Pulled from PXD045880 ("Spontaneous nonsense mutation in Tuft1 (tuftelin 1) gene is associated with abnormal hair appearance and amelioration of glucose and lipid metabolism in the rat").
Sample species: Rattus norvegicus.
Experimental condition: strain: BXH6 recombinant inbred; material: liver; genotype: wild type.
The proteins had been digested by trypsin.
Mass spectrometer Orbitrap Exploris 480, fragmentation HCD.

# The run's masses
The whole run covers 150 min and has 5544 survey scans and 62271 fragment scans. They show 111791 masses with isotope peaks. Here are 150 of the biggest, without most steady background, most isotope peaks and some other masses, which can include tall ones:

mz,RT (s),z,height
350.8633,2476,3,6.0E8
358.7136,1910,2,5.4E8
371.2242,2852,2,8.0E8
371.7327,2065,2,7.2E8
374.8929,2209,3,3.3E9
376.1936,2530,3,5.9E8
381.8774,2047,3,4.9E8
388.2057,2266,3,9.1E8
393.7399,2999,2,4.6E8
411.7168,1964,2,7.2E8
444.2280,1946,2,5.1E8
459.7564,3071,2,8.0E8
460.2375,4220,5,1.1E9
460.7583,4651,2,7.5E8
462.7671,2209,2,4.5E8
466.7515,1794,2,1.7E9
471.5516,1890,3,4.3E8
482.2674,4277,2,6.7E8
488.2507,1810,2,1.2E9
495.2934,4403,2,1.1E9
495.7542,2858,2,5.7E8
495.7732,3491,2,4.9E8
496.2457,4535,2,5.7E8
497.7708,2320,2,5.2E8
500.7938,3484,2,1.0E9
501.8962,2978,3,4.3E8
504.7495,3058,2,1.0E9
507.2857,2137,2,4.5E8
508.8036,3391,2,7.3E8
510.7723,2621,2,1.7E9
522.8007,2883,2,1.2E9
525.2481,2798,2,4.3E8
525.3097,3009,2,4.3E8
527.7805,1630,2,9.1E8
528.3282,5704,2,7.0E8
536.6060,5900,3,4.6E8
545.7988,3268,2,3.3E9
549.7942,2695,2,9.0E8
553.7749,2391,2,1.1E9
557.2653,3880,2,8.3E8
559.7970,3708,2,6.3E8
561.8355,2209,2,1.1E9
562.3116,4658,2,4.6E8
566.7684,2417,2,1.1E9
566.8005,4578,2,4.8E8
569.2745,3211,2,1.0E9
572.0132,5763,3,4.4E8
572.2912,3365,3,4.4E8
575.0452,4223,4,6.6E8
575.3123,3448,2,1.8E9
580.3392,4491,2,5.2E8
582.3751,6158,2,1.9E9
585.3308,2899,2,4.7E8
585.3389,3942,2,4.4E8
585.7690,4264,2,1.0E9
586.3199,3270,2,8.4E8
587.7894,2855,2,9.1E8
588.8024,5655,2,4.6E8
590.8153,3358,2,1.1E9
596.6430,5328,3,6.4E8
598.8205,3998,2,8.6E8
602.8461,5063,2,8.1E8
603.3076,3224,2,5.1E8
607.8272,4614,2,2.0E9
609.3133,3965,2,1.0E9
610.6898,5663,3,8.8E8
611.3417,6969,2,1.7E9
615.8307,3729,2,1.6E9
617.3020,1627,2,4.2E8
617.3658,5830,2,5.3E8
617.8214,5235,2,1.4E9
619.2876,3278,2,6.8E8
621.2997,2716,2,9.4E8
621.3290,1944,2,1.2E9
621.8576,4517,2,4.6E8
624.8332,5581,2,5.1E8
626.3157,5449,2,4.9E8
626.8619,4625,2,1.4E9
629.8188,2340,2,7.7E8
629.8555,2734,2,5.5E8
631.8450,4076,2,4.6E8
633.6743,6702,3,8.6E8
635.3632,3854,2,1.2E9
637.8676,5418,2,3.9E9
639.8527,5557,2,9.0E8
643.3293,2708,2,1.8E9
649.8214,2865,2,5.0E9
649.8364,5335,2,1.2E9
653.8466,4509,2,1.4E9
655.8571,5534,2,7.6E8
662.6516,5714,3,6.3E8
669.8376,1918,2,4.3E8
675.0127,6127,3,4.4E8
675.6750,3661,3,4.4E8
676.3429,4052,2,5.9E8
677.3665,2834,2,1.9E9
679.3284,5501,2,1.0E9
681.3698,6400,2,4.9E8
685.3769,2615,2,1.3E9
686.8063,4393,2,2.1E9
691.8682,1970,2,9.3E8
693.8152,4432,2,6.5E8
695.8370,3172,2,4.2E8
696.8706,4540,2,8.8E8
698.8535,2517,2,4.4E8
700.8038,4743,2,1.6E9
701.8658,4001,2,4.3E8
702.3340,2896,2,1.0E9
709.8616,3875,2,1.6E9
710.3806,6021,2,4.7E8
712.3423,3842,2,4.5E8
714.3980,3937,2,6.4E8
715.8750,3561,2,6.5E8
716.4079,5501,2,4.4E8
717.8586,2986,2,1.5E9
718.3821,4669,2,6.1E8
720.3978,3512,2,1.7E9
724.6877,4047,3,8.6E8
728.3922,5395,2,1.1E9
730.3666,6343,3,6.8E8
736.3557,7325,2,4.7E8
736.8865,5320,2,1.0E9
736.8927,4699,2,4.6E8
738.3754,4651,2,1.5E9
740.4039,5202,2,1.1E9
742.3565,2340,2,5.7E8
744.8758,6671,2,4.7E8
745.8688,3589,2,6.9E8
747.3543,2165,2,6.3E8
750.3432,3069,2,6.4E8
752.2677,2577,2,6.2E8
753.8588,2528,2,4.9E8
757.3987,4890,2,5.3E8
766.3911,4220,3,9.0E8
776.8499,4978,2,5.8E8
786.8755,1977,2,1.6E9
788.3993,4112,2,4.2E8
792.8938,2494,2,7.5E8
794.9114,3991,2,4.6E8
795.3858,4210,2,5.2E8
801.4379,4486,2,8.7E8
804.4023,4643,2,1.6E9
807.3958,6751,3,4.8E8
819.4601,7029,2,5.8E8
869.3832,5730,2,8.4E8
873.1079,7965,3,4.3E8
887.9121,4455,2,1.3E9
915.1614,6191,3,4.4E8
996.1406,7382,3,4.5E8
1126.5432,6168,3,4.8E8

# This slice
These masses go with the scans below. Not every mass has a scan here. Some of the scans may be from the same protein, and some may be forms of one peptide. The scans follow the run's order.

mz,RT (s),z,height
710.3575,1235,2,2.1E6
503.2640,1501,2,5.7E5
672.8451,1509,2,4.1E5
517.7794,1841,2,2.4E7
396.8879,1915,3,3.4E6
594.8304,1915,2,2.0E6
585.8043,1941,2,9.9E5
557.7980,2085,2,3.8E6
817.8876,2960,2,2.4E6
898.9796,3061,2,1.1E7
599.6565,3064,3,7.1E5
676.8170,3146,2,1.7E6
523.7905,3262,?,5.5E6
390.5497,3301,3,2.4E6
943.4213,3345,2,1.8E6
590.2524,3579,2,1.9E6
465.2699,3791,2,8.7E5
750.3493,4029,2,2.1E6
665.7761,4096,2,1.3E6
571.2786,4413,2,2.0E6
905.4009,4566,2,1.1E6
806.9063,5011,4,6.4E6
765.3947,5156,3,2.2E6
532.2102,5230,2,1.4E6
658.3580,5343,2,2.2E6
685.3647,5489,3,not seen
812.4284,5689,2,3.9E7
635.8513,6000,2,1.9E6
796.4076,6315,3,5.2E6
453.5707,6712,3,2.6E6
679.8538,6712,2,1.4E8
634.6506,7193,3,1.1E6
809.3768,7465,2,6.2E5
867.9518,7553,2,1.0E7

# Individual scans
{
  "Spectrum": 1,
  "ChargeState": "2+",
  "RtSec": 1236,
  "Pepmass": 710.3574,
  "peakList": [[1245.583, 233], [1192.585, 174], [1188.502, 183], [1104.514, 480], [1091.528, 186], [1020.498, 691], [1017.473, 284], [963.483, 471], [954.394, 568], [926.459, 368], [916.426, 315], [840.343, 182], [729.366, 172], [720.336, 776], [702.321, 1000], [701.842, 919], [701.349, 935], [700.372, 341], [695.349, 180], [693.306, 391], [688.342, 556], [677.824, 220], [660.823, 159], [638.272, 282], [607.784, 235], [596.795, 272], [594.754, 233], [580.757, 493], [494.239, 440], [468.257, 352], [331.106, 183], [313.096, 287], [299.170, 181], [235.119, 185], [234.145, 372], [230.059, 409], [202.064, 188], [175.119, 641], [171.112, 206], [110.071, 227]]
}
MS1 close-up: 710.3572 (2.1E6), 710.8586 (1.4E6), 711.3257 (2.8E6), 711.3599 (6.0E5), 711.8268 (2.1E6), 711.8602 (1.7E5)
Hits:
1. VAQSTGRPEMSTR [high, 99%]
From: Ac2-233 (Igtp, Q7TPJ1)
Ions assigned:
702.32: y6-H2O
701.35: precursor-H2O++
701.84: precursor-NH3++
720.34: y6
175.12: y1
1104.51: y10-NH3
494.24: y4
926.46: b9
700.37: b7
916.43: y8-NH3
1017.47: y9-NH3
1245.58: b12
171.11: b2
299.17: b3
660.82: y12++

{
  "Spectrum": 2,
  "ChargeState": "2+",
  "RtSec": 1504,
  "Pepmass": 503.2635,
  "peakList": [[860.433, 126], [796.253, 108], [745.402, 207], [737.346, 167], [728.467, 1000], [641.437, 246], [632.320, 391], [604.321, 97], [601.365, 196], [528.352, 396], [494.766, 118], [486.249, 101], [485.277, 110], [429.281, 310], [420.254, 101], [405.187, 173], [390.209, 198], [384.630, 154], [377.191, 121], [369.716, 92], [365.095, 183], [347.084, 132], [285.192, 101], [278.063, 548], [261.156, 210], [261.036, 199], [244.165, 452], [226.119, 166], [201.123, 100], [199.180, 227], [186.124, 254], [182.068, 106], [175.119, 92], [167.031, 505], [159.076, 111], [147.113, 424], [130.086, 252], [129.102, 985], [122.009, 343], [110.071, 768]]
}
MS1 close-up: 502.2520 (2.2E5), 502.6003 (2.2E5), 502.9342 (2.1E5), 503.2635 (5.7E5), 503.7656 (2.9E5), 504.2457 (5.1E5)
Hits:
1. C(+45.99)QSLVGKPK [high, 99%]
From: Caspase-6 (Casp6, O35397)
Ions assigned:
728.47: y7
129.10: y1-H2O
278.06: b2
244.17: y2
147.11: y1
528.35: y5
122.01: a1
429.28: y4
186.12: int GK
130.09: y1-NH3
641.44: y6
261.04: b2-NH3
365.10: b3
347.08: b3-H2O
420.25: y8-NH3++
285.19: int VGK
201.12: int SL

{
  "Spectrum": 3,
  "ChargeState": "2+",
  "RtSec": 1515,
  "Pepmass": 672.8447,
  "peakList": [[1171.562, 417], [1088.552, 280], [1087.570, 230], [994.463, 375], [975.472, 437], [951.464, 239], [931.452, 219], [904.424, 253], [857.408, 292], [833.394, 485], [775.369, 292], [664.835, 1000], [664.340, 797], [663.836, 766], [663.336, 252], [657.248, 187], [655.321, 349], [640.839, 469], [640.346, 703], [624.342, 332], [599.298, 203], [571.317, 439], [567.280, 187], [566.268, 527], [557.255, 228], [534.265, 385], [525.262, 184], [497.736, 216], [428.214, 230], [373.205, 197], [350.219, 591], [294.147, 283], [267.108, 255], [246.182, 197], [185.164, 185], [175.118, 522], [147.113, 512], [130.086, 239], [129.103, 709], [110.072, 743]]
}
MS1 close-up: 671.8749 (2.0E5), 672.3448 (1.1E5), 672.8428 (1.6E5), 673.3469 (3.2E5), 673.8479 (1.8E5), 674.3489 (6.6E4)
Hits:
1. QQLAAGTSAGSPEK [fairly high, 90%]
2. IVHHTSFEVM(+15.99)K via the M+1 peak [very low, 5%]
More than one sequence is compatible with the scan.
From: Treacher Collins Franceschetti syndrome 1, homolog (Predicted), isoform CRA_a (Tcof1_predicted, A6IXE0)
Ions assigned, assuming the first:
664.34: precursor-H2O++ M+1
663.84: precursor-H2O++
129.10: y1-H2O
147.11: y1
833.39: y9
975.47: y11
1088.55: y12
904.42: y10
130.09: y1-NH3
373.21: y3

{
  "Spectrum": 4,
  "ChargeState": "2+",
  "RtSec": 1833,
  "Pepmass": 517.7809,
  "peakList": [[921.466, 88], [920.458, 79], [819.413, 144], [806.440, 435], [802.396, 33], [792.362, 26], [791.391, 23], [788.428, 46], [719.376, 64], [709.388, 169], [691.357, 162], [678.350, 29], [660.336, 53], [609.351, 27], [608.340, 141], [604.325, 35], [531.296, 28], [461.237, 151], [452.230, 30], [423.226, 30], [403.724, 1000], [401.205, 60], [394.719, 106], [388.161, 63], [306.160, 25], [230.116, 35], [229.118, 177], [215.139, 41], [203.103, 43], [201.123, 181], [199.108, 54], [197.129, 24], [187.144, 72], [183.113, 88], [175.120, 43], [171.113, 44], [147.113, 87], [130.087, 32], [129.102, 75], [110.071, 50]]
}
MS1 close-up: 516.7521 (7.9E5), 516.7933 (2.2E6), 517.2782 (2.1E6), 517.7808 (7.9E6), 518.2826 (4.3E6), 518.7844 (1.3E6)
Hits:
1. LDPTGKFEK [high, 99%]
From: 2,4-dienoyl-CoA reductase [(3E)-enoyl-CoA-producing], mitochondrial (Decr1, Q64591)
Ions assigned:
403.72: y7++
806.44: y7
201.12: a2
229.12: b2
709.39: y6
461.24: y8++
608.34: y5
394.72: y7-H2O++
921.47: y8
147.11: y1
129.10: y1-H2O
199.11: int PT
660.34: int PTGKFE
788.43: y7-H2O
171.11: int PT-CO
130.09: y1-NH3
452.23: y8-H2O++
423.23: y3
531.30: int PTGKF

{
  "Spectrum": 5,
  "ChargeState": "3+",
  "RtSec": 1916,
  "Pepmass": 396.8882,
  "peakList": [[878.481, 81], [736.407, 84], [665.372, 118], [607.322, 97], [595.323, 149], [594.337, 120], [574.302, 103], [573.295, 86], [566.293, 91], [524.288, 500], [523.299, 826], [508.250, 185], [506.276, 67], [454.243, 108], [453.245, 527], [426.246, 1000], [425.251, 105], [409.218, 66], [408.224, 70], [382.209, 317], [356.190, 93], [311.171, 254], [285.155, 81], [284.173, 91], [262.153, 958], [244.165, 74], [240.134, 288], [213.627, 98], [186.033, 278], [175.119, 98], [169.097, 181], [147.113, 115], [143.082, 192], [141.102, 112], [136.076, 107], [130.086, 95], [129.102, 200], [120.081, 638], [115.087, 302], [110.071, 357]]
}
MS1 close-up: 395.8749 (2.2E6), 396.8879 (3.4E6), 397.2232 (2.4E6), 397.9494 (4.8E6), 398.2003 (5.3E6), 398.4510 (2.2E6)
Hits:
1. AAPAAAAAAPPGPR [high, 99%]
From: Dihydrolipoyllysine-residue acetyltransferase component of pyruvate dehydrogenase complex, mitochondrial (Dlat, P08461)
Ions assigned:
426.25: y4
262.15: y5++
523.30: y5
453.25: b6
524.29: b7
382.21: b5
115.09: a2
240.13: b3
311.17: b4
143.08: b2
169.10: int AP
595.32: b8
594.34: y6
665.37: y7
141.10: int AP-CO
425.25: a6
175.12: y1
213.63: y4++
736.41: y8
285.16: int AAAA
878.48: y10
506.28: b7-H2O
409.22: y4-NH3

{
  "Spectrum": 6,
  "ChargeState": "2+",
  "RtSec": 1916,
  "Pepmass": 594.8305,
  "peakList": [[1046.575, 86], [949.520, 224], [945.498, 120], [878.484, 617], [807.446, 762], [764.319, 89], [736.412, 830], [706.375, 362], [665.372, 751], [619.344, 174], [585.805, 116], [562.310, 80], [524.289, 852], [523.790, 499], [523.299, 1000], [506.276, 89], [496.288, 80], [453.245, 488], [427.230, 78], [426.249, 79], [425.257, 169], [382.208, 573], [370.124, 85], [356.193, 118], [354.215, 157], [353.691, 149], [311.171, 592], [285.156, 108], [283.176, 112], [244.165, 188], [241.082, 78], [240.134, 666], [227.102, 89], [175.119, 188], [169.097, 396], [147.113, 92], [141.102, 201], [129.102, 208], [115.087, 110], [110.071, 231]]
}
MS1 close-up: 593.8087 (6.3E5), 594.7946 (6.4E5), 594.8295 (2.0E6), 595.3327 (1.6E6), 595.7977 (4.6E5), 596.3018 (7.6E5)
Same neutral mass as scan 5, in a different charge state and at about the same time. Shared peaks include that scan's b5, b6, y1, y4, y5, y7, y8 and y10.
Hits:
1. AAPAAAAAAPPGPR [high, 99%]
From: Dihydrolipoyllysine-residue acetyltransferase component of pyruvate dehydrogenase complex, mitochondrial (Dlat, P08461)
Ions assigned:
523.30: y5
736.41: y8
807.45: y9
665.37: y7
240.13: b3
878.48: y10
311.17: b4
382.21: b5
523.79: y12++
453.25: b6
169.10: int AP
949.52: y11
141.10: int AP-CO
175.12: y1
354.22: a5
283.18: a4
115.09: a2
285.16: int AAAA
506.28: b7-H2O
1046.58: y12
426.25: y4

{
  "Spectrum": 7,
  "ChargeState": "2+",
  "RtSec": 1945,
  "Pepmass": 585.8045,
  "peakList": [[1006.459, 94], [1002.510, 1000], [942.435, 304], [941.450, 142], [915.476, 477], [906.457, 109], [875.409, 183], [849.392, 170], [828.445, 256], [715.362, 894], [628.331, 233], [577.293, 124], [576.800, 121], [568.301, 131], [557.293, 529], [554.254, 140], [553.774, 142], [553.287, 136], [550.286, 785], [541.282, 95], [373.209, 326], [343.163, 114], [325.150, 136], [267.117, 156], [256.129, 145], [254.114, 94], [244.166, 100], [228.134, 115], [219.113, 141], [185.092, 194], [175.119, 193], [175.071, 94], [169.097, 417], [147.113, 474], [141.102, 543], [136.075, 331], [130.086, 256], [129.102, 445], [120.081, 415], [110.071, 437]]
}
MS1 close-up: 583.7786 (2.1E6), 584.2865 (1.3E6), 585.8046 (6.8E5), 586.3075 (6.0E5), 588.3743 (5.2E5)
Hits:
1. APSSLSAPSPEK [high, 99%]
From: Dehydrogenase/reductase 13 (Dhrs13, A0ABK0LED0)
Ions assigned:
1002.51: y10
715.36: y7
550.29: y11++
141.10: a2
557.29: y5
915.48: y9
147.11: y1
129.10: y1-H2O
169.10: b2
373.21: y3
130.09: y1-NH3
828.45: y8
628.33: y6
185.09: int PS
256.13: b3
325.15: b4-H2O
577.29: precursor-NH3++
576.80: precursor-H2O++
228.13: a3
343.16: b4
541.28: y11-H2O++
175.07: int SS

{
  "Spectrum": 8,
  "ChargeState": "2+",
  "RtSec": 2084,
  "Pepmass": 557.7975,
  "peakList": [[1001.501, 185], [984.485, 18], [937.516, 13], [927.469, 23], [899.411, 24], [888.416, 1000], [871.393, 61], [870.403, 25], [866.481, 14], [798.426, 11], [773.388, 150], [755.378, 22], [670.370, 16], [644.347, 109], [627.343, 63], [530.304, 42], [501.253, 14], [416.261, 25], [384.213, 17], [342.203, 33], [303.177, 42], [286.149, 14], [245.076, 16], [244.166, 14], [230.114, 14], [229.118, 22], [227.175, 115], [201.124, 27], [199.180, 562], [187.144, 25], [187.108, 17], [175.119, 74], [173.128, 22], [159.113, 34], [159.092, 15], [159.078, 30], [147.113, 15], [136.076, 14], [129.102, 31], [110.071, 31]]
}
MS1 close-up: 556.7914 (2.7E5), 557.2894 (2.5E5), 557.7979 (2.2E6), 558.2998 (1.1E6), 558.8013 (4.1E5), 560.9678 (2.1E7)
Hits:
1. IIDENNLQR [high, 99%]
From: Ac2-233 (Igtp, Q7TPJ1)
Ions assigned:
888.42: y7
199.18: a2
1001.50: y8
773.39: y6
227.18: b2
644.35: y5
175.12: y1
871.39: y7-NH3
530.30: y4
303.18: y2
342.20: b3
201.12: int ID-CO
416.26: y3
870.40: y7-H2O
755.38: y6-H2O
229.12: int ID
245.08: int DE
286.15: y2-NH3
501.25: y8++

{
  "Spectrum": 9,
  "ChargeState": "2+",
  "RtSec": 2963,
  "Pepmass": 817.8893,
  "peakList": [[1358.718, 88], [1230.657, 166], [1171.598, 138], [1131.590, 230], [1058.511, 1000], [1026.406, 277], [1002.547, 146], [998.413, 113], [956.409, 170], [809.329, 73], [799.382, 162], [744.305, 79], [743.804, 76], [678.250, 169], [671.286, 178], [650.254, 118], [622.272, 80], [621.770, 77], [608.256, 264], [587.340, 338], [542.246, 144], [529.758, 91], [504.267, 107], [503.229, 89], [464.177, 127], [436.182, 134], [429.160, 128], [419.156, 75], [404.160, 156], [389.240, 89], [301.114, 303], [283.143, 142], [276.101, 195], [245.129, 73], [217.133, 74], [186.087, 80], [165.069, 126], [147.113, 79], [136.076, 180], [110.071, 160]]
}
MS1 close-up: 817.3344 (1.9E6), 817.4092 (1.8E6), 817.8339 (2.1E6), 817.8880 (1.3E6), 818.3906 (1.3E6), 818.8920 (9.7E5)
Hits:
1. ANDYLPNQEQSLDK [fairly high, 90%]
From: FERM, ARHGEF and pleckstrin domain-containing protein 2 (Farp2, D3ZFK8)
Ions assigned:
1058.51: y9
301.11: b3
136.08: immonium Y
1171.60: y10
436.18: a4
464.18: b4
529.76: y9++
186.09: b2
147.11: y1

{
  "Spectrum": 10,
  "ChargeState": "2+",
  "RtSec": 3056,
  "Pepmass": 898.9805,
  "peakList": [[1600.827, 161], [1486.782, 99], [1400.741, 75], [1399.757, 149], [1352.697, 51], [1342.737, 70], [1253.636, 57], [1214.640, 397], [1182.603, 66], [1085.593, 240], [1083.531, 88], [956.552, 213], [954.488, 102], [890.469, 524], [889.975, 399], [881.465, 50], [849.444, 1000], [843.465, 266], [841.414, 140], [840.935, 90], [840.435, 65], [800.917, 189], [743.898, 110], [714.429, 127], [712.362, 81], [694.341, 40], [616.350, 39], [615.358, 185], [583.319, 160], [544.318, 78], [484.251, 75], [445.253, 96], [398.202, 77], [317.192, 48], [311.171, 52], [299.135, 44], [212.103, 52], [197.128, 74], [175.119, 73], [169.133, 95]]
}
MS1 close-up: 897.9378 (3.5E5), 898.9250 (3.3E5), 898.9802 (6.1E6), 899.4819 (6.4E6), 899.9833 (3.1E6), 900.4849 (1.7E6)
Hits:
1. VPNSGKEEIEVAVQAAR [high, 99%]
From: 2-aminomuconic semialdehyde dehydrogenase (Aldh8a1, D3ZXY4)
Ions assigned:
849.44: y16++
890.47: precursor-NH3++
889.98: precursor-H2O++
1214.64: y11
843.47: y8
1085.59: y10
956.55: y9
800.92: y15++
615.36: y6
1600.83: y15
583.32: b6
1399.76: y13
841.41: b8
714.43: y7
743.90: y14++
954.49: b9
1486.78: y14
445.25: y4
169.13: a2
840.94: y16-NH3++
1083.53: b10
712.36: b7
544.32: y5
398.20: b4
484.25: int PNSGK
197.13: b2
175.12: y1
1342.74: y12
1182.60: b11
840.44: y16-H2O++
1253.64: b12
311.17: b3
212.10: int PN
1352.70: b13
317.19: y3
299.14: int PNS

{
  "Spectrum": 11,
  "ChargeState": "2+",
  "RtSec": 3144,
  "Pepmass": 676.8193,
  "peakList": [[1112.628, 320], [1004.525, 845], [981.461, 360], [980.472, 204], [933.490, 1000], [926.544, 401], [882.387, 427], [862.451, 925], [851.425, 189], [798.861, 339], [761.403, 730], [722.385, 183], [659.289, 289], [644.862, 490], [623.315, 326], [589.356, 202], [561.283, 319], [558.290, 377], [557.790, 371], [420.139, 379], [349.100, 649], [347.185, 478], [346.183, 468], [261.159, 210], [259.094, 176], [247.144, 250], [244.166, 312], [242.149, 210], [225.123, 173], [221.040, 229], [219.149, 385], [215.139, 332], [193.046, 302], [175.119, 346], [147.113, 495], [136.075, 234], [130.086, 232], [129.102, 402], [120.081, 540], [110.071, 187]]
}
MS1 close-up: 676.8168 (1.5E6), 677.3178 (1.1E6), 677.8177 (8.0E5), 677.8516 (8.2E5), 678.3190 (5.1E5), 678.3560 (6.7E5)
Hits:
1. AC(+45.99)QAATGDSELLK [fairly high, 90%]
From: Talin 2 (Tln2, D3ZA84)
Ions assigned:
933.49: y9
862.45: y8
1004.53: y10
761.40: y7
349.10: b3
147.11: y1
129.10: y1-H2O
420.14: b4
558.29: y11-H2O++ M+1
557.79: y11-H2O++
193.05: a2
130.09: y1-NH3
221.04: b2
589.36: y5
Probable co-eluting peptide: ELEEEVSNFQK [z=2] - y5 623.32, y6 722.39, y7 851.43, y8 980.47

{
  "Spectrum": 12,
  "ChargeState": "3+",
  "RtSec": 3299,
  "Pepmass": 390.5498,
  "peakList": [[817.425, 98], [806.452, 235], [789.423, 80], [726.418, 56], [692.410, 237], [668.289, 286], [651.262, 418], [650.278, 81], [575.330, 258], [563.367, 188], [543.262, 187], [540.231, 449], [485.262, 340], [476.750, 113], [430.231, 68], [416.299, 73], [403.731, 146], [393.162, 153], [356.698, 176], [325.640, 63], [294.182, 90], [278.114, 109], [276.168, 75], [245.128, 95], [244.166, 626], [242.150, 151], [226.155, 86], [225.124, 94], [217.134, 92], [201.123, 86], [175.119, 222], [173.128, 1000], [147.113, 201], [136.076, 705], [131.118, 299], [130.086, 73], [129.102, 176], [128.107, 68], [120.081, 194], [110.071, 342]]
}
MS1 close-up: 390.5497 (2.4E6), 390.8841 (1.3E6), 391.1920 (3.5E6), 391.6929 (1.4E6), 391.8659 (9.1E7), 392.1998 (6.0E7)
Hits:
1. SIYNEFLKR [high, 99%]
From: 2-aminomuconic semialdehyde dehydrogenase (Aldh8a1, D3ZXY4)
Ions assigned:
173.13: a2
136.08: immonium Y
485.26: y7++
692.41: y5
806.45: y6
175.12: y1
120.08: immonium F
563.37: y4
403.73: y6++
476.75: y7-NH3++
278.11: int YN
201.12: b2
789.42: y6-NH3
416.30: y3

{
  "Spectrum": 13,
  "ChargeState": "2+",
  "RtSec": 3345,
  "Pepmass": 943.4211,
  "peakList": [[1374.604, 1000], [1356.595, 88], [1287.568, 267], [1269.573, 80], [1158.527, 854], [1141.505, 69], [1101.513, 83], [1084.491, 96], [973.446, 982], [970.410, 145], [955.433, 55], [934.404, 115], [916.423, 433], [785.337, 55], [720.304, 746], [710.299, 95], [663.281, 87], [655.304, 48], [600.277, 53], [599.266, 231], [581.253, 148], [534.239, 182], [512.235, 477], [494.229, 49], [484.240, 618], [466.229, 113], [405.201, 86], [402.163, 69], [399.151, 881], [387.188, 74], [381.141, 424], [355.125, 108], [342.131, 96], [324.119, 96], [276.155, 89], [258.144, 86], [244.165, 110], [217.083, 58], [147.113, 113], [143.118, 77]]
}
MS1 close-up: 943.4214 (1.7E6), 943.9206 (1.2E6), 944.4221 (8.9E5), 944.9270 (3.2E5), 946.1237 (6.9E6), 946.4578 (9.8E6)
Hits:
1. (-17.03)-QETGISEGQGPVGEEEEK [high, 99%]
From: Density-regulated protein (Denr, B0BNB2)
Ions assigned:
1374.60: y13
973.45: y9
399.15: b4
1158.53: y11
720.30: y6
484.24: a5
512.24: b5
916.42: y8
381.14: b4-H2O
1287.57: y12
599.27: b6
534.24: y4
581.25: b6-H2O
970.41: b10
934.40: precursor-H2O++
147.11: y1
324.12: b3-H2O
342.13: b3
710.30: b7-H2O
276.16: y2
1356.60: y13-H2O
663.28: y5
405.20: y3
258.14: y2-H2O
1101.51: y10
387.19: y3-H2O
402.16: int SEGQ
1141.51: y11-NH3
217.08: int SE
955.43: y9-H2O
785.34: b8
494.23: b5-H2O

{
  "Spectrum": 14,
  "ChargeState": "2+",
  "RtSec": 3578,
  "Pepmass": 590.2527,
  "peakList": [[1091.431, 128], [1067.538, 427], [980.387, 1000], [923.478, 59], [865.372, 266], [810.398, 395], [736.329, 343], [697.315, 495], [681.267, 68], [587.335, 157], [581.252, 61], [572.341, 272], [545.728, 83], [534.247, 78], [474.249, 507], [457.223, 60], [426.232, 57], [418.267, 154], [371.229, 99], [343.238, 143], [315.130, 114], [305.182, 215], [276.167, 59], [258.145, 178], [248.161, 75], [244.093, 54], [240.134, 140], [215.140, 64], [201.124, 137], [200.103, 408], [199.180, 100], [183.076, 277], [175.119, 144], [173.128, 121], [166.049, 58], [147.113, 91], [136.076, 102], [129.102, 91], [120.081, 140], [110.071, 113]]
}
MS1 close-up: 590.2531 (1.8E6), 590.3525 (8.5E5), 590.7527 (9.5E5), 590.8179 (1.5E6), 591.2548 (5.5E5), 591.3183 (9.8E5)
Hits:
1. AQDEC(+45.99)LPAMR [high, 99%]
From: Histidine-rich glycoprotein (Hrg, Q99PS8)
Ions assigned:
474.25: y4
200.10: b2
736.33: y6
183.08: b2-NH3
865.37: y7
587.34: y5
175.12: y1
1091.43: y9-NH3
315.13: b3
545.73: y9-H2O++
457.22: y4-NH3
244.09: int QD
Probable co-eluting peptide: ISGLIYEETR [z=2] - b2 201.12, b3 258.15, y2 276.17, b4 371.23, y4 534.25, y5 697.32, y6 810.40, y7 923.48, y9 1067.54

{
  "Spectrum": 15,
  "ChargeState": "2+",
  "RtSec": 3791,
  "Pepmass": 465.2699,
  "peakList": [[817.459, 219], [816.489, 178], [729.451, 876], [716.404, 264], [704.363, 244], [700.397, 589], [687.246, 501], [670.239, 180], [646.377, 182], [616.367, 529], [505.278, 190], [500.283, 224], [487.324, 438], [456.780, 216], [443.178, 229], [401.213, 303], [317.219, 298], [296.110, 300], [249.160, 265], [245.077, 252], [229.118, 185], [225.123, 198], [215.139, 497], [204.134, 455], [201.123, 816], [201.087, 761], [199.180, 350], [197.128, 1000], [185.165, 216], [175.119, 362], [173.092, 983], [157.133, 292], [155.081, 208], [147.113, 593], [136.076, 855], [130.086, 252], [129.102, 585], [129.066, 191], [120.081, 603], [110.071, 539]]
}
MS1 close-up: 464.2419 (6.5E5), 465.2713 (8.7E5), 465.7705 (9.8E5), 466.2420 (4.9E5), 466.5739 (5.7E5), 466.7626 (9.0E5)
Hits:
1. AELEGLLGK [high, 99%]
From: NAD(P)H pyrophosphatase NUDT13, mitochondrial (Nudt13, B2GV51)
Ions assigned:
173.09: a2
729.45: y7
201.09: b2
147.11: y1
129.10: y1-H2O
616.37: y6
204.13: y2
487.32: y5
317.22: y3
130.09: y1-NH3

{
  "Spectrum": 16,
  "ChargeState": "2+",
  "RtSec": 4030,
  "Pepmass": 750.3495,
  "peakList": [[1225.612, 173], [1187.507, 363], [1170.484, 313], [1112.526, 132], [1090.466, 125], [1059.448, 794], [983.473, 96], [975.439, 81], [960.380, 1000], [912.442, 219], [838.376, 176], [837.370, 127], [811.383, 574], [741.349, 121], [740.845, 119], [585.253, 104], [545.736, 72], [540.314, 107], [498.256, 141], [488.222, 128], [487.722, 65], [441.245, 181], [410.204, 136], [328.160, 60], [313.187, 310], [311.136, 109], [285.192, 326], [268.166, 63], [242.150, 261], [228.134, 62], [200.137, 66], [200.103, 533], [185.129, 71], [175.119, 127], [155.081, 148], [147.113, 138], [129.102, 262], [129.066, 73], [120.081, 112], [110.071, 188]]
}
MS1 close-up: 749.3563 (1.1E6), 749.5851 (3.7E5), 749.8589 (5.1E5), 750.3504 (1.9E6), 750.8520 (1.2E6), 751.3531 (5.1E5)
Hits:
1. AGALQVC(+45.99)PTDSYTK [high, 99%]
From: Talin 2 (Tln2, D3ZA84)
Ions assigned:
960.38: y8
1059.45: y9
811.38: y7
200.10: b3
1187.51: y10
285.19: a4
1170.48: y10-NH3
313.19: b4
129.10: y1-H2O
242.15: int LQ
441.25: b5
498.26: y4
147.11: y1
741.35: precursor-H2O++
540.31: b6
585.25: y10-H2O++
129.07: b2
185.13: int AL
200.14: int QV-CO
228.13: int QV
Probable co-eluting peptide: FKLEAPDADELPR [z=2] - y1 175.12, y8 912.44, y9 983.47, y10 1112.53, y11 1225.61

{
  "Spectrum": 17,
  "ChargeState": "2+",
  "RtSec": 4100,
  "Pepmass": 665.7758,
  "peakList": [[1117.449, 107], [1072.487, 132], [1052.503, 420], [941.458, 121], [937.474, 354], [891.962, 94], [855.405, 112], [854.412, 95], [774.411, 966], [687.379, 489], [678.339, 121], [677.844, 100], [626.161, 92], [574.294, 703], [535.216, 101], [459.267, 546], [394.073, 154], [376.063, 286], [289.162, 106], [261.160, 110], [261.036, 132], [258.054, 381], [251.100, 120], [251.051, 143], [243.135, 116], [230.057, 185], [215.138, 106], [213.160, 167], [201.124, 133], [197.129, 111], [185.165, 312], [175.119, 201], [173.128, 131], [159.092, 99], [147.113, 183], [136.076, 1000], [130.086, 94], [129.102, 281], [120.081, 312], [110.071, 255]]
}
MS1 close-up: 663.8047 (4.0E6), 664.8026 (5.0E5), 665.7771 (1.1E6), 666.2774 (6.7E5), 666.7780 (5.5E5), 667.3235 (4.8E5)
Hits:
1. EC(+45.99)DYSIDGINR [high, 99%]
From: Talin 2 (Tln2, D3ZA84)
Ions assigned:
136.08: immonium Y
774.41: y7
574.29: y5
459.27: y4
687.38: y6
1052.50: y9
937.47: y8
376.06: b3-H2O
175.12: y1
394.07: b3
251.05: a2
201.12: int SI
261.04: b2-H2O
173.13: int SI-CO
289.16: y2
626.16: b5-H2O

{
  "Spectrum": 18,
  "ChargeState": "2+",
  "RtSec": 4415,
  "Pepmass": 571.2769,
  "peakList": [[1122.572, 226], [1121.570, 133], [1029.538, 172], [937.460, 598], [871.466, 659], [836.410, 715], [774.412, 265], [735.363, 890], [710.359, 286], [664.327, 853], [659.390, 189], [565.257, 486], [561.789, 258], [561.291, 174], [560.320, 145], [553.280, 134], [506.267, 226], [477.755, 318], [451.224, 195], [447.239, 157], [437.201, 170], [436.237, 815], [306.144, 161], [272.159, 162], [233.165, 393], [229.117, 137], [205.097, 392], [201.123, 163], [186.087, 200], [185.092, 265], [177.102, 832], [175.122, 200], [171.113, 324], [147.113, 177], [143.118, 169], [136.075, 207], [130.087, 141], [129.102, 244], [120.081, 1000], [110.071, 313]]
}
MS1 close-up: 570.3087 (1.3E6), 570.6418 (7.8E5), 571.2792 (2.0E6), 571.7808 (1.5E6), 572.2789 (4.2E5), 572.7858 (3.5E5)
Hits:
1. GFTTAVQC(+45.99)LR [high, 99%]
From: 1-acylglycerol-3-phosphate O-acyltransferase 3 (Predicted), isoform CRA_b (Agpat3, A6JK33)
Ions assigned:
120.08: immonium F
735.36: y6
664.33: y5
177.10: a2
836.41: y7
937.46: y8
565.26: y4
205.10: b2
171.11: int AV
175.12: y1
437.20: y3
143.12: int AV-CO
272.16: int TAV
306.14: b3

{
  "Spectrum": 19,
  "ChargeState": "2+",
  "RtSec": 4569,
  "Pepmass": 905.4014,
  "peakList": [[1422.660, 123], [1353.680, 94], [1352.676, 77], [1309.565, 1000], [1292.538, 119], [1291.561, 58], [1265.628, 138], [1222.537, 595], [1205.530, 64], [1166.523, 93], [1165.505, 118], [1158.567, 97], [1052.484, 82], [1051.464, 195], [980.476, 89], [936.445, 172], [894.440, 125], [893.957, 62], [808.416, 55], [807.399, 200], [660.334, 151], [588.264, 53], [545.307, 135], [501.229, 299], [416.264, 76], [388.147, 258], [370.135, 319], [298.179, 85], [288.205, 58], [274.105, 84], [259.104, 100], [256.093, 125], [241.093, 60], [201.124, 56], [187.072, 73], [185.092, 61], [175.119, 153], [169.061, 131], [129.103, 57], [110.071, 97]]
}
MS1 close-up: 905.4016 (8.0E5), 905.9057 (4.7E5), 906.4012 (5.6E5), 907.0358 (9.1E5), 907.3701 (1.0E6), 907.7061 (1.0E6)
Hits:
1. (+42.01)-SGSNLSGNDEFDEQLR [high, 99%]
From: 17S U2 SnRNP complex component HTATSF1 (Htatsf1, A6KSQ2)
Ions assigned:
1309.57: y11
1222.54: y10
370.14: b4-H2O
501.23: b5
388.15: b4
807.40: y6
1051.46: y8
936.45: y7
175.12: y1
660.33: y5
545.31: y4
169.06: b2-H2O
256.09: b3-H2O
1422.66: y12
1292.54: y11-NH3
1165.51: y9
259.10: int GSN
274.11: b3
416.26: y3
187.07: b2
1205.53: y10-NH3
241.09: int GSN-H2O
1291.56: y11-H2O
288.21: y2
201.12: int LS
588.26: b6

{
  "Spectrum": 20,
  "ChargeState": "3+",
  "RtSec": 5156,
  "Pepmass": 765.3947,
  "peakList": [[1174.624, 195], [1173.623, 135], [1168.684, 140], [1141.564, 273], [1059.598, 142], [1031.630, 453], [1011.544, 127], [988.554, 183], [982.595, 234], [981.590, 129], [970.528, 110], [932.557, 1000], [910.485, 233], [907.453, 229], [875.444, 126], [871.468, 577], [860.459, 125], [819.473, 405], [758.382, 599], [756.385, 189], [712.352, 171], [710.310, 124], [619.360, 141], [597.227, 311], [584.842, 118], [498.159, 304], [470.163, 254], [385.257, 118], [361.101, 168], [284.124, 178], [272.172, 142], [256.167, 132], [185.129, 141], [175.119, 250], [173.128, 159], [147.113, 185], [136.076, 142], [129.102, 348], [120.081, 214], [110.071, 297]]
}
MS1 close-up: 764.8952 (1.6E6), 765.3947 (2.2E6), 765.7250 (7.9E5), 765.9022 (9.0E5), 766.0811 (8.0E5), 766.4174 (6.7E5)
Hits:
1. RFPLEDIPADETGAAQWLHK [fairly high, 90%]
From: 1-acylglycerol-3-phosphate O-acyltransferase 3 (Predicted), isoform CRA_b (Agpat3, A6JK33)
Ions assigned:
758.38: b6
871.47: b7
129.10: y1-H2O
110.07: immonium H
910.49: y8
120.08: immonium F
147.11: y1
284.12: int PAD
712.35: y13++
1011.54: y9

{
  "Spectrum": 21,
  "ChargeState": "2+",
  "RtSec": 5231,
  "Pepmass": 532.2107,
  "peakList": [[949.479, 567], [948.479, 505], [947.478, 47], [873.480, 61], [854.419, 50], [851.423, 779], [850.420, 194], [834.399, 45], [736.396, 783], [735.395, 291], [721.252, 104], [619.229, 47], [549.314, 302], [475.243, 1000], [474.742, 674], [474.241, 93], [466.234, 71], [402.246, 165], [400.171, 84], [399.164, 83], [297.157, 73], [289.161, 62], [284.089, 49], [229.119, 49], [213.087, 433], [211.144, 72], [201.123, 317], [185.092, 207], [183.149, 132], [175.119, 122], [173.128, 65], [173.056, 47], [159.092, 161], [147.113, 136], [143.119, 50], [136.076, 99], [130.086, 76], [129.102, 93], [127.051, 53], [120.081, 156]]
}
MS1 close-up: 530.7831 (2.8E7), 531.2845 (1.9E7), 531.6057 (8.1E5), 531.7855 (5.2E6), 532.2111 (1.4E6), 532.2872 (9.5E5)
Hits:
1. GDGLC(+45.99)C(+45.99)YLK [fairly high, 90%]
From: 17S U2 SnRNP complex component HTATSF1 (Htatsf1, A6KSQ2)
Ions assigned:
147.11: y1
721.25: y5
136.08: immonium Y
129.10: y1-H2O
130.09: y1-NH3
173.06: b2

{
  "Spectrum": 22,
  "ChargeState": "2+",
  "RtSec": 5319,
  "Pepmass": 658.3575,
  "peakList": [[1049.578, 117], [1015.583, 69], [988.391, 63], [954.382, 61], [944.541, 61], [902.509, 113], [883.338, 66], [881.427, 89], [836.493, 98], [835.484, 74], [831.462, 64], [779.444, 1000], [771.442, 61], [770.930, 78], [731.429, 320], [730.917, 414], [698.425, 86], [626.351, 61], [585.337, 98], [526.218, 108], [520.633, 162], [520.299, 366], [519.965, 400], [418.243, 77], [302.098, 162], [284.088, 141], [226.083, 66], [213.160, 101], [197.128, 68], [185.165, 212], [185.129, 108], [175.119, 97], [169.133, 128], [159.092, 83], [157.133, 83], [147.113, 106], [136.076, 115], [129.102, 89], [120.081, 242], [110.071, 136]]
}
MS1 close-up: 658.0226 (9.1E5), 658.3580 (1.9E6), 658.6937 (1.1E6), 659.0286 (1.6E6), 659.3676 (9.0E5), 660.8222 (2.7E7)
Hits:
1. FFWHLALPER [fairly high, 90%]
From: Caspase-6 (Casp6, O35397)
Ions assigned:
120.08: immonium F
110.07: immonium H
585.34: y5
175.12: y1
698.43: y6
159.09: immonium W
418.24: y7++
835.48: y7

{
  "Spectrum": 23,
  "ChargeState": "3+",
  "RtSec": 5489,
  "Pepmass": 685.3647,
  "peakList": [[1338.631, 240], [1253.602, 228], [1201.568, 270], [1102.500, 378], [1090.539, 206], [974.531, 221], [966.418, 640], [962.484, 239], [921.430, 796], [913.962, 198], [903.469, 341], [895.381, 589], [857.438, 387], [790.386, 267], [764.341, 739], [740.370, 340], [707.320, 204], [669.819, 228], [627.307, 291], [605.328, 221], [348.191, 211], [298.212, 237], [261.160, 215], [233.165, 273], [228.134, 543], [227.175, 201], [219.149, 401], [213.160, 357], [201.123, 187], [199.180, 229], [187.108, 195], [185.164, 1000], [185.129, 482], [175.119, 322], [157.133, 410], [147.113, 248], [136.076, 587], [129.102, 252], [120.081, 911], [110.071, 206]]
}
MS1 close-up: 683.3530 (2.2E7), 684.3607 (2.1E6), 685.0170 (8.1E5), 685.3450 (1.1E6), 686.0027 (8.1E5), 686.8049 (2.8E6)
Hits:
1. GGLLSFLLYQEEVGHHVR [fairly high, 90%]
From: Antigen peptide transporter 2 (TAP2C, Q63521)
Ions assigned:
120.08: immonium F
136.08: immonium Y
228.13: b3
857.44: y14++
175.12: y1
627.31: y10++
962.48: y8
1253.60: y10
605.33: y5
348.19: int LSF
1090.54: y9
110.07: immonium H

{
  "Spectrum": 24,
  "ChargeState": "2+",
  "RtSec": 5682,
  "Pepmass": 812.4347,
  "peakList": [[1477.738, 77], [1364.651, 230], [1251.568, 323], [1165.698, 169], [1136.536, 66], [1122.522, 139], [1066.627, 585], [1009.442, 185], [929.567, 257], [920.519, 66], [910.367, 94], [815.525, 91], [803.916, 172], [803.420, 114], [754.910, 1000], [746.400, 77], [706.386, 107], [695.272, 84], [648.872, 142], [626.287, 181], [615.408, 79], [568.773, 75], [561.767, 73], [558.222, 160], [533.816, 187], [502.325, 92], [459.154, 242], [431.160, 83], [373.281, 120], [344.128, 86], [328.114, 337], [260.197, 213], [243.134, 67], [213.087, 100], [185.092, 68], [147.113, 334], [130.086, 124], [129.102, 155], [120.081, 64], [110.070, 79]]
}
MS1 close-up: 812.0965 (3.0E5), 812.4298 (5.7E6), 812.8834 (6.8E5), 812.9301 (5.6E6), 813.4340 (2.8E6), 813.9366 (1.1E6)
Hits:
1. DPDMVHNTVLELIK [fairly high, 90%]
From: 2,4-dienoyl-CoA reductase [(3E)-enoyl-CoA-producing], mitochondrial (Decr1, Q64591)
Ions assigned:
754.91: y13++
1066.63: y9
328.11: b3
147.11: y1
1251.57: b11
929.57: y8
459.15: b4
1364.65: b12
260.20: y2
533.82: y9++
1009.44: b9
626.29: b11++
803.92: precursor-NH3++
1165.70: y10
558.22: b5
129.10: y1-H2O
648.87: y11++
1122.52: b10
130.09: y1-NH3
373.28: y3
803.42: precursor-H2O++
706.39: y12++
213.09: b2
910.37: b8
502.33: y4
815.53: y7
344.13: int PDM
431.16: a4
110.07: immonium H
615.41: y5
746.40: y13-NH3++
1477.74: b13
561.77: b10++
185.09: a2
243.13: int LE

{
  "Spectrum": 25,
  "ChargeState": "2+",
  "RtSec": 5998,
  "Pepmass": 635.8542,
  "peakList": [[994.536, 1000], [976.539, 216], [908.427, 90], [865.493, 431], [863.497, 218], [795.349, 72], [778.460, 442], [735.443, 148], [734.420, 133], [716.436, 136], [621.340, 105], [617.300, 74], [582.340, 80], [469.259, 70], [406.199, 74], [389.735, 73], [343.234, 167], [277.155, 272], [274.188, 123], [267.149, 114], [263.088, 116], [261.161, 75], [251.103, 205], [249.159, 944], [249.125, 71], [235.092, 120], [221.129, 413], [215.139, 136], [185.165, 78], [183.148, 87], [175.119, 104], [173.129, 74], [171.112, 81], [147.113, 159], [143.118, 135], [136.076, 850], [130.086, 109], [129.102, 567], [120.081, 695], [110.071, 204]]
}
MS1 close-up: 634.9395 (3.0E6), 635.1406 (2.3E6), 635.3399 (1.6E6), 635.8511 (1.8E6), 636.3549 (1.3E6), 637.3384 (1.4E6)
Hits:
1. YIESPVLFFR [fairly high, 90%]
From: Tubulin tyrosine ligase like 12 (Ttll12, D4A1Q9)
Ions assigned:
994.54: y8
249.16: a2
136.08: immonium Y
120.08: immonium F
778.46: y6
865.49: y7
277.16: b2
175.12: y1
582.34: y4
261.16: int LF
406.20: b3
389.74: y6++
469.26: y3

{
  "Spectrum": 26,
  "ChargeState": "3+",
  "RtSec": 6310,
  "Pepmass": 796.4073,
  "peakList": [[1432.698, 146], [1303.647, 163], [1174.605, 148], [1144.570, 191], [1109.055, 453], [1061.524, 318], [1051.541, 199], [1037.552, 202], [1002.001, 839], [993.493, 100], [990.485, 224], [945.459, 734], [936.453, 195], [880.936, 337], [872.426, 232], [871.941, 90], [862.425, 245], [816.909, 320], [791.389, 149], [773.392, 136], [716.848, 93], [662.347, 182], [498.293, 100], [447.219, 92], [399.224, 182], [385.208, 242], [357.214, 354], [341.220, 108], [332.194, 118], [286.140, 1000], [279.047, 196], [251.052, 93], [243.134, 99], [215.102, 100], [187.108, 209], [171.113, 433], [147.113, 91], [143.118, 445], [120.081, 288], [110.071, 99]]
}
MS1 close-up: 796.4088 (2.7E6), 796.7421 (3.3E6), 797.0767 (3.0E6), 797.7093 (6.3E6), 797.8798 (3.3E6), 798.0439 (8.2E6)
Hits:
1. VADVLEQSLEELAQAESKDQGK [high, 99%]
From: 2-aminomuconic semialdehyde dehydrogenase (Aldh8a1, D3ZXY4)
Ions assigned:
286.14: b3
1002.00: y18++
945.46: y17++
1109.06: y20++
143.12: a2
171.11: b2
357.21: a4
880.94: y16++
816.91: y15++
1061.52: y10
862.43: y8
385.21: b4
872.43: y16-NH3++
990.49: y9
187.11: y2-NH3
1051.54: y19++
936.45: y17-H2O++
1144.57: y21++
662.35: y6
399.22: int ADVL
1303.65: y12
791.39: y7
1174.61: y11
1432.70: y13
773.39: y14++
332.19: y3
993.49: y18-NH3++
215.10: int DV
498.29: b5
243.13: int LE
716.85: y13++
447.22: y4
147.11: y1

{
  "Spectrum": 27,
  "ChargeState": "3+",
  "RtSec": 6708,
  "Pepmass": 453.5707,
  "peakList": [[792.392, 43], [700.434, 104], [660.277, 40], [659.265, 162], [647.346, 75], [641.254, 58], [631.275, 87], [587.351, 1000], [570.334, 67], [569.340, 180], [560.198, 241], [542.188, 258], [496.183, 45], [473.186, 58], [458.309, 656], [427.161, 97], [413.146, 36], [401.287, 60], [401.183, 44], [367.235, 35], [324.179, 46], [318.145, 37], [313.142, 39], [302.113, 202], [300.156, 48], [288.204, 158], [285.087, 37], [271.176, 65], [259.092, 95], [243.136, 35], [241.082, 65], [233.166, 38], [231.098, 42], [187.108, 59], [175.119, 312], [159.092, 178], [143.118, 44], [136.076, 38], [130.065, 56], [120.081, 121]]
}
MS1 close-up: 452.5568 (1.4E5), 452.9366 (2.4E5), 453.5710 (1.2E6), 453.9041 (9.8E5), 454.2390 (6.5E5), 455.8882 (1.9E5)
Hits:
1. EEWDVIEGLIR [high, 99%]
From: 2,4-dienoyl-CoA reductase [(3E)-enoyl-CoA-producing], mitochondrial (Decr1, Q64591)
Ions assigned:
587.35: y5
458.31: y4
175.12: y1
542.19: b4-H2O
560.20: b4
302.11: int WD
569.34: y5-H2O
159.09: immonium W
659.27: b5
288.20: y2
700.43: y6
427.16: b3-H2O
259.09: b2
631.28: a5
271.18: y2-NH3
241.08: b2-H2O
401.29: y3
641.25: b5-H2O
300.16: int IEG
401.18: int WDV
231.10: a2
243.14: int IE

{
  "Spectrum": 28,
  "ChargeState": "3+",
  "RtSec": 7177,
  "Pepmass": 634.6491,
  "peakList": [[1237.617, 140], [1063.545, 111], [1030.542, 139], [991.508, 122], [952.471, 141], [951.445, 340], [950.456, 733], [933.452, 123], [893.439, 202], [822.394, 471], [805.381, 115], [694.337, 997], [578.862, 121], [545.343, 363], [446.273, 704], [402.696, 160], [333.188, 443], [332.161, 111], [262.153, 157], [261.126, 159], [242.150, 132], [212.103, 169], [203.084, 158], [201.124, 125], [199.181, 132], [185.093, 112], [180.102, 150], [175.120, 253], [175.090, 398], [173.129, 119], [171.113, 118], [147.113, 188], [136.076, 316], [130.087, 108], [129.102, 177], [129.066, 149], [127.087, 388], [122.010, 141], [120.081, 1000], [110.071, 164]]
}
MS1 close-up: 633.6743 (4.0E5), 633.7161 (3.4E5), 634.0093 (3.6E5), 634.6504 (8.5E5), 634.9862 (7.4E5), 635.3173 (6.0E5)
Hits:
1. AMTTFLSSLGAQC(+45.99)VIASR [high, 99%]
From: 2,4-dienoyl-CoA reductase [(3E)-enoyl-CoA-producing], mitochondrial (Decr1, Q64591)
Ions assigned:
120.08: immonium F
694.34: y6
950.46: y9
446.27: y4
822.39: y7
333.19: y3
175.09: a2
545.34: y5
175.12: y1
893.44: y8
402.70: y7-H2O++
203.08: b2
262.15: y2
129.07: int GA
952.47: b9
1237.62: y12
242.15: int LGA
201.12: int LS
991.51: b10-H2O
173.13: int LS-CO
171.11: int LG
805.38: y7-NH3
1063.55: y10

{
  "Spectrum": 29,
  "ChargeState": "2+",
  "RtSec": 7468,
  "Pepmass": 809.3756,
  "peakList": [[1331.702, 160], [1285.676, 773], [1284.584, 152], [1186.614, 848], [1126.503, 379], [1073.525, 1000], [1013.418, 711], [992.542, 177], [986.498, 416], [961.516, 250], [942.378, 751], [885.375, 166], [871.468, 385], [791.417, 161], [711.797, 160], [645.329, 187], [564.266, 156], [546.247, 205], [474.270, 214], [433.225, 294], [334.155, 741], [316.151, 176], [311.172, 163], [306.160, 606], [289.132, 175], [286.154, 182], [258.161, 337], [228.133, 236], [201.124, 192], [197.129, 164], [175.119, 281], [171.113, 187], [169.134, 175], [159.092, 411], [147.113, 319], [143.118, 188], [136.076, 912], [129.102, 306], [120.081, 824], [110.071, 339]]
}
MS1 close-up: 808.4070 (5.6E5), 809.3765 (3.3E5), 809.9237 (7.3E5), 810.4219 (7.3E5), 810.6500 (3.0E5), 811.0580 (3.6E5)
Hits:
1. GLYSALAGFC(+45.99)DIGER [high, 99%]
From: NAD(P)H pyrophosphatase NUDT13, mitochondrial (Nudt13, B2GV51)
Ions assigned:
136.08: immonium Y
120.08: immonium F
942.38: y8
1013.42: y9
1126.50: y10
175.12: y1
474.27: y4
143.12: a2
171.11: b2
286.15: y2-H2O
1284.58: y12

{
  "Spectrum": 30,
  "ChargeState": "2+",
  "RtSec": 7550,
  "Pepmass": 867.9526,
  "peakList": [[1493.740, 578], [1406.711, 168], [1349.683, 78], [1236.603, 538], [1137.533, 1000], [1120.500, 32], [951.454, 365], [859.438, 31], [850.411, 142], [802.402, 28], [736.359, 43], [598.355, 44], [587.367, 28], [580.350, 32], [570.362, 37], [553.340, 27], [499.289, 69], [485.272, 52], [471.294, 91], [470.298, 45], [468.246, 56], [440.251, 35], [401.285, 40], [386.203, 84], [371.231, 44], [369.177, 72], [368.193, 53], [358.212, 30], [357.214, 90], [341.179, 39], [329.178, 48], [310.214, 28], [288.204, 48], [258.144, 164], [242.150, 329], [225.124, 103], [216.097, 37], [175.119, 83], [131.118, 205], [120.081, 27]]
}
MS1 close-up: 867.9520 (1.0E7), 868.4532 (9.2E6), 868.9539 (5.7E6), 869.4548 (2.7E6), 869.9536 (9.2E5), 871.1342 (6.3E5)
Hits:
1. LQSGLVWTNC(+45.99)WLIR [high, 99%]
From: 2-aminomuconic semialdehyde dehydrogenase (Aldh8a1, D3ZXY4)
Ions assigned:
1137.53: y8
1493.74: y12
1236.60: y9
951.45: y7
242.15: b2
1406.71: y11
258.14: int SGL
850.41: y6
225.12: b2-NH3
471.29: a5
357.21: int SGLV
386.20: b4
175.12: y1
1349.68: y10
369.18: b4-NH3
499.29: b5
368.19: b4-H2O
329.18: b3
288.20: y2
598.36: b6
736.36: y5
401.29: y3
570.36: a6
216.10: int QS
580.35: b6-H2O
1120.50: y8-NH3
859.44: precursor-NH3++
587.37: y4
802.40: y13-H2O++

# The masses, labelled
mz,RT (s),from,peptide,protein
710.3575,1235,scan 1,VAQSTGRPEMSTR,Igtp
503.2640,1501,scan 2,C(+45.99)QSLVGKPK,Casp6
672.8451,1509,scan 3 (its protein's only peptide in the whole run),QQLAAGTSAGSPEK,"Treacher Collins Franceschetti syndrome 1, homolog (Predicted), isoform CRA_a (A6IXE0) (rests on one peptide)"
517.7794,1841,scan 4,LDPTGKFEK,Decr1
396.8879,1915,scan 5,AAPAAAAAAPPGPR,Dlat
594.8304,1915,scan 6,AAPAAAAAAPPGPR,Dlat
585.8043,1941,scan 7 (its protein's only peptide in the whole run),APSSLSAPSPEK,Dhrs13 (rests on one peptide)
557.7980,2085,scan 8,IIDENNLQR,Igtp
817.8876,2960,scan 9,ANDYLPNQEQSLDK,Farp2
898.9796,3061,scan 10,VPNSGKEEIEVAVQAAR,Aldh8a1
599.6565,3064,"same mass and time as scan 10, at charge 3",VPNSGKEEIEVAVQAAR,Aldh8a1
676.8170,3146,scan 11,AC(+45.99)QAATGDSELLK,Tln2
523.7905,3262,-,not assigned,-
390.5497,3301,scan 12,SIYNEFLKR,Aldh8a1
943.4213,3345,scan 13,(-17.03)-QETGISEGQGPVGEEEEK,Denr
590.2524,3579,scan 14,AQDEC(+45.99)LPAMR,Hrg
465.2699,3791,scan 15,AELEGLLGK,Nudt13
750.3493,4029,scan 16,AGALQVC(+45.99)PTDSYTK,Tln2
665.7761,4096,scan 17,EC(+45.99)DYSIDGINR,Tln2
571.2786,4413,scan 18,GFTTAVQC(+45.99)LR,Agpat3
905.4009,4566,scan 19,(+42.01)-SGSNLSGNDEFDEQLR,Htatsf1
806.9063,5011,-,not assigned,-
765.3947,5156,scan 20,RFPLEDIPADETGAAQWLHK,Agpat3
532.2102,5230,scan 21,GDGLC(+45.99)C(+45.99)YLK,Htatsf1
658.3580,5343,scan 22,FFWHLALPER,Casp6
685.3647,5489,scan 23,GGLLSFLLYQEEVGHHVR,TAP2C
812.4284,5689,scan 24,DPDMVHNTVLELIK,Decr1
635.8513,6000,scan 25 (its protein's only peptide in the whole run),YIESPVLFFR,Ttll12 (rests on one peptide)
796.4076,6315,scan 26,VADVLEQSLEELAQAESKDQGK,Aldh8a1
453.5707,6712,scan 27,EEWDVIEGLIR,Decr1
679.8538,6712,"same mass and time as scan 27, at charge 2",EEWDVIEGLIR,Decr1
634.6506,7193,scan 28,AMTTFLSSLGAQC(+45.99)VIASR,Decr1
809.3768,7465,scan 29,GLYSALAGFC(+45.99)DIGER,Nudt13
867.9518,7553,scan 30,LQSGLVWTNC(+45.99)WLIR,Aldh8a1

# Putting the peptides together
- Scans 1 and 8: 2 peptides of Ac2-233 (Igtp, Q7TPJ1). These scans cover residues 840-852 and 1332-1340 of its 1431 residues.
- Scans 2 and 22: 2 peptides of Caspase-6 (Casp6, O35397). These scans cover residues 38-47 and 131-139 of its 277 residues.
- Scans 4, 24, 27 and 28: 4 peptides of 2,4-dienoyl-CoA reductase [(3E)-enoyl-CoA-producing], mitochondrial (Decr1, Q64591). These scans cover residues 74-91, 120-133, 252-260 and 320-330 of its 335 residues.
- Scans 10, 12, 26 and 30: 4 peptides of 2-aminomuconic semialdehyde dehydrogenase (Aldh8a1, D3ZXY4). These scans cover residues 39-55, 76-97, 298-306 and 438-451 of its 487 residues.
- Scans 11, 16 and 17: 3 peptides of Talin 2 (Tln2, D3ZA84). These scans cover residues 758-770, 1664-1674 and 1937-1950 of its 2559 residues.
- Scans 15 and 29: 2 peptides of NAD(P)H pyrophosphatase NUDT13, mitochondrial (Nudt13, B2GV51). These scans cover residues 74-82 and 223-237 of its 352 residues.
- Scans 18 and 20: 2 peptides of 1-acylglycerol-3-phosphate O-acyltransferase 3 (Predicted), isoform CRA_b (Agpat3, A6JK33). These scans cover residues 210-219 and 257-276 of its 376 residues.
- Scans 19 and 21: 2 peptides of 17S U2 SnRNP complex component HTATSF1 (Htatsf1, A6KSQ2). These scans cover residues 2-17 and 182-190 of its 776 residues.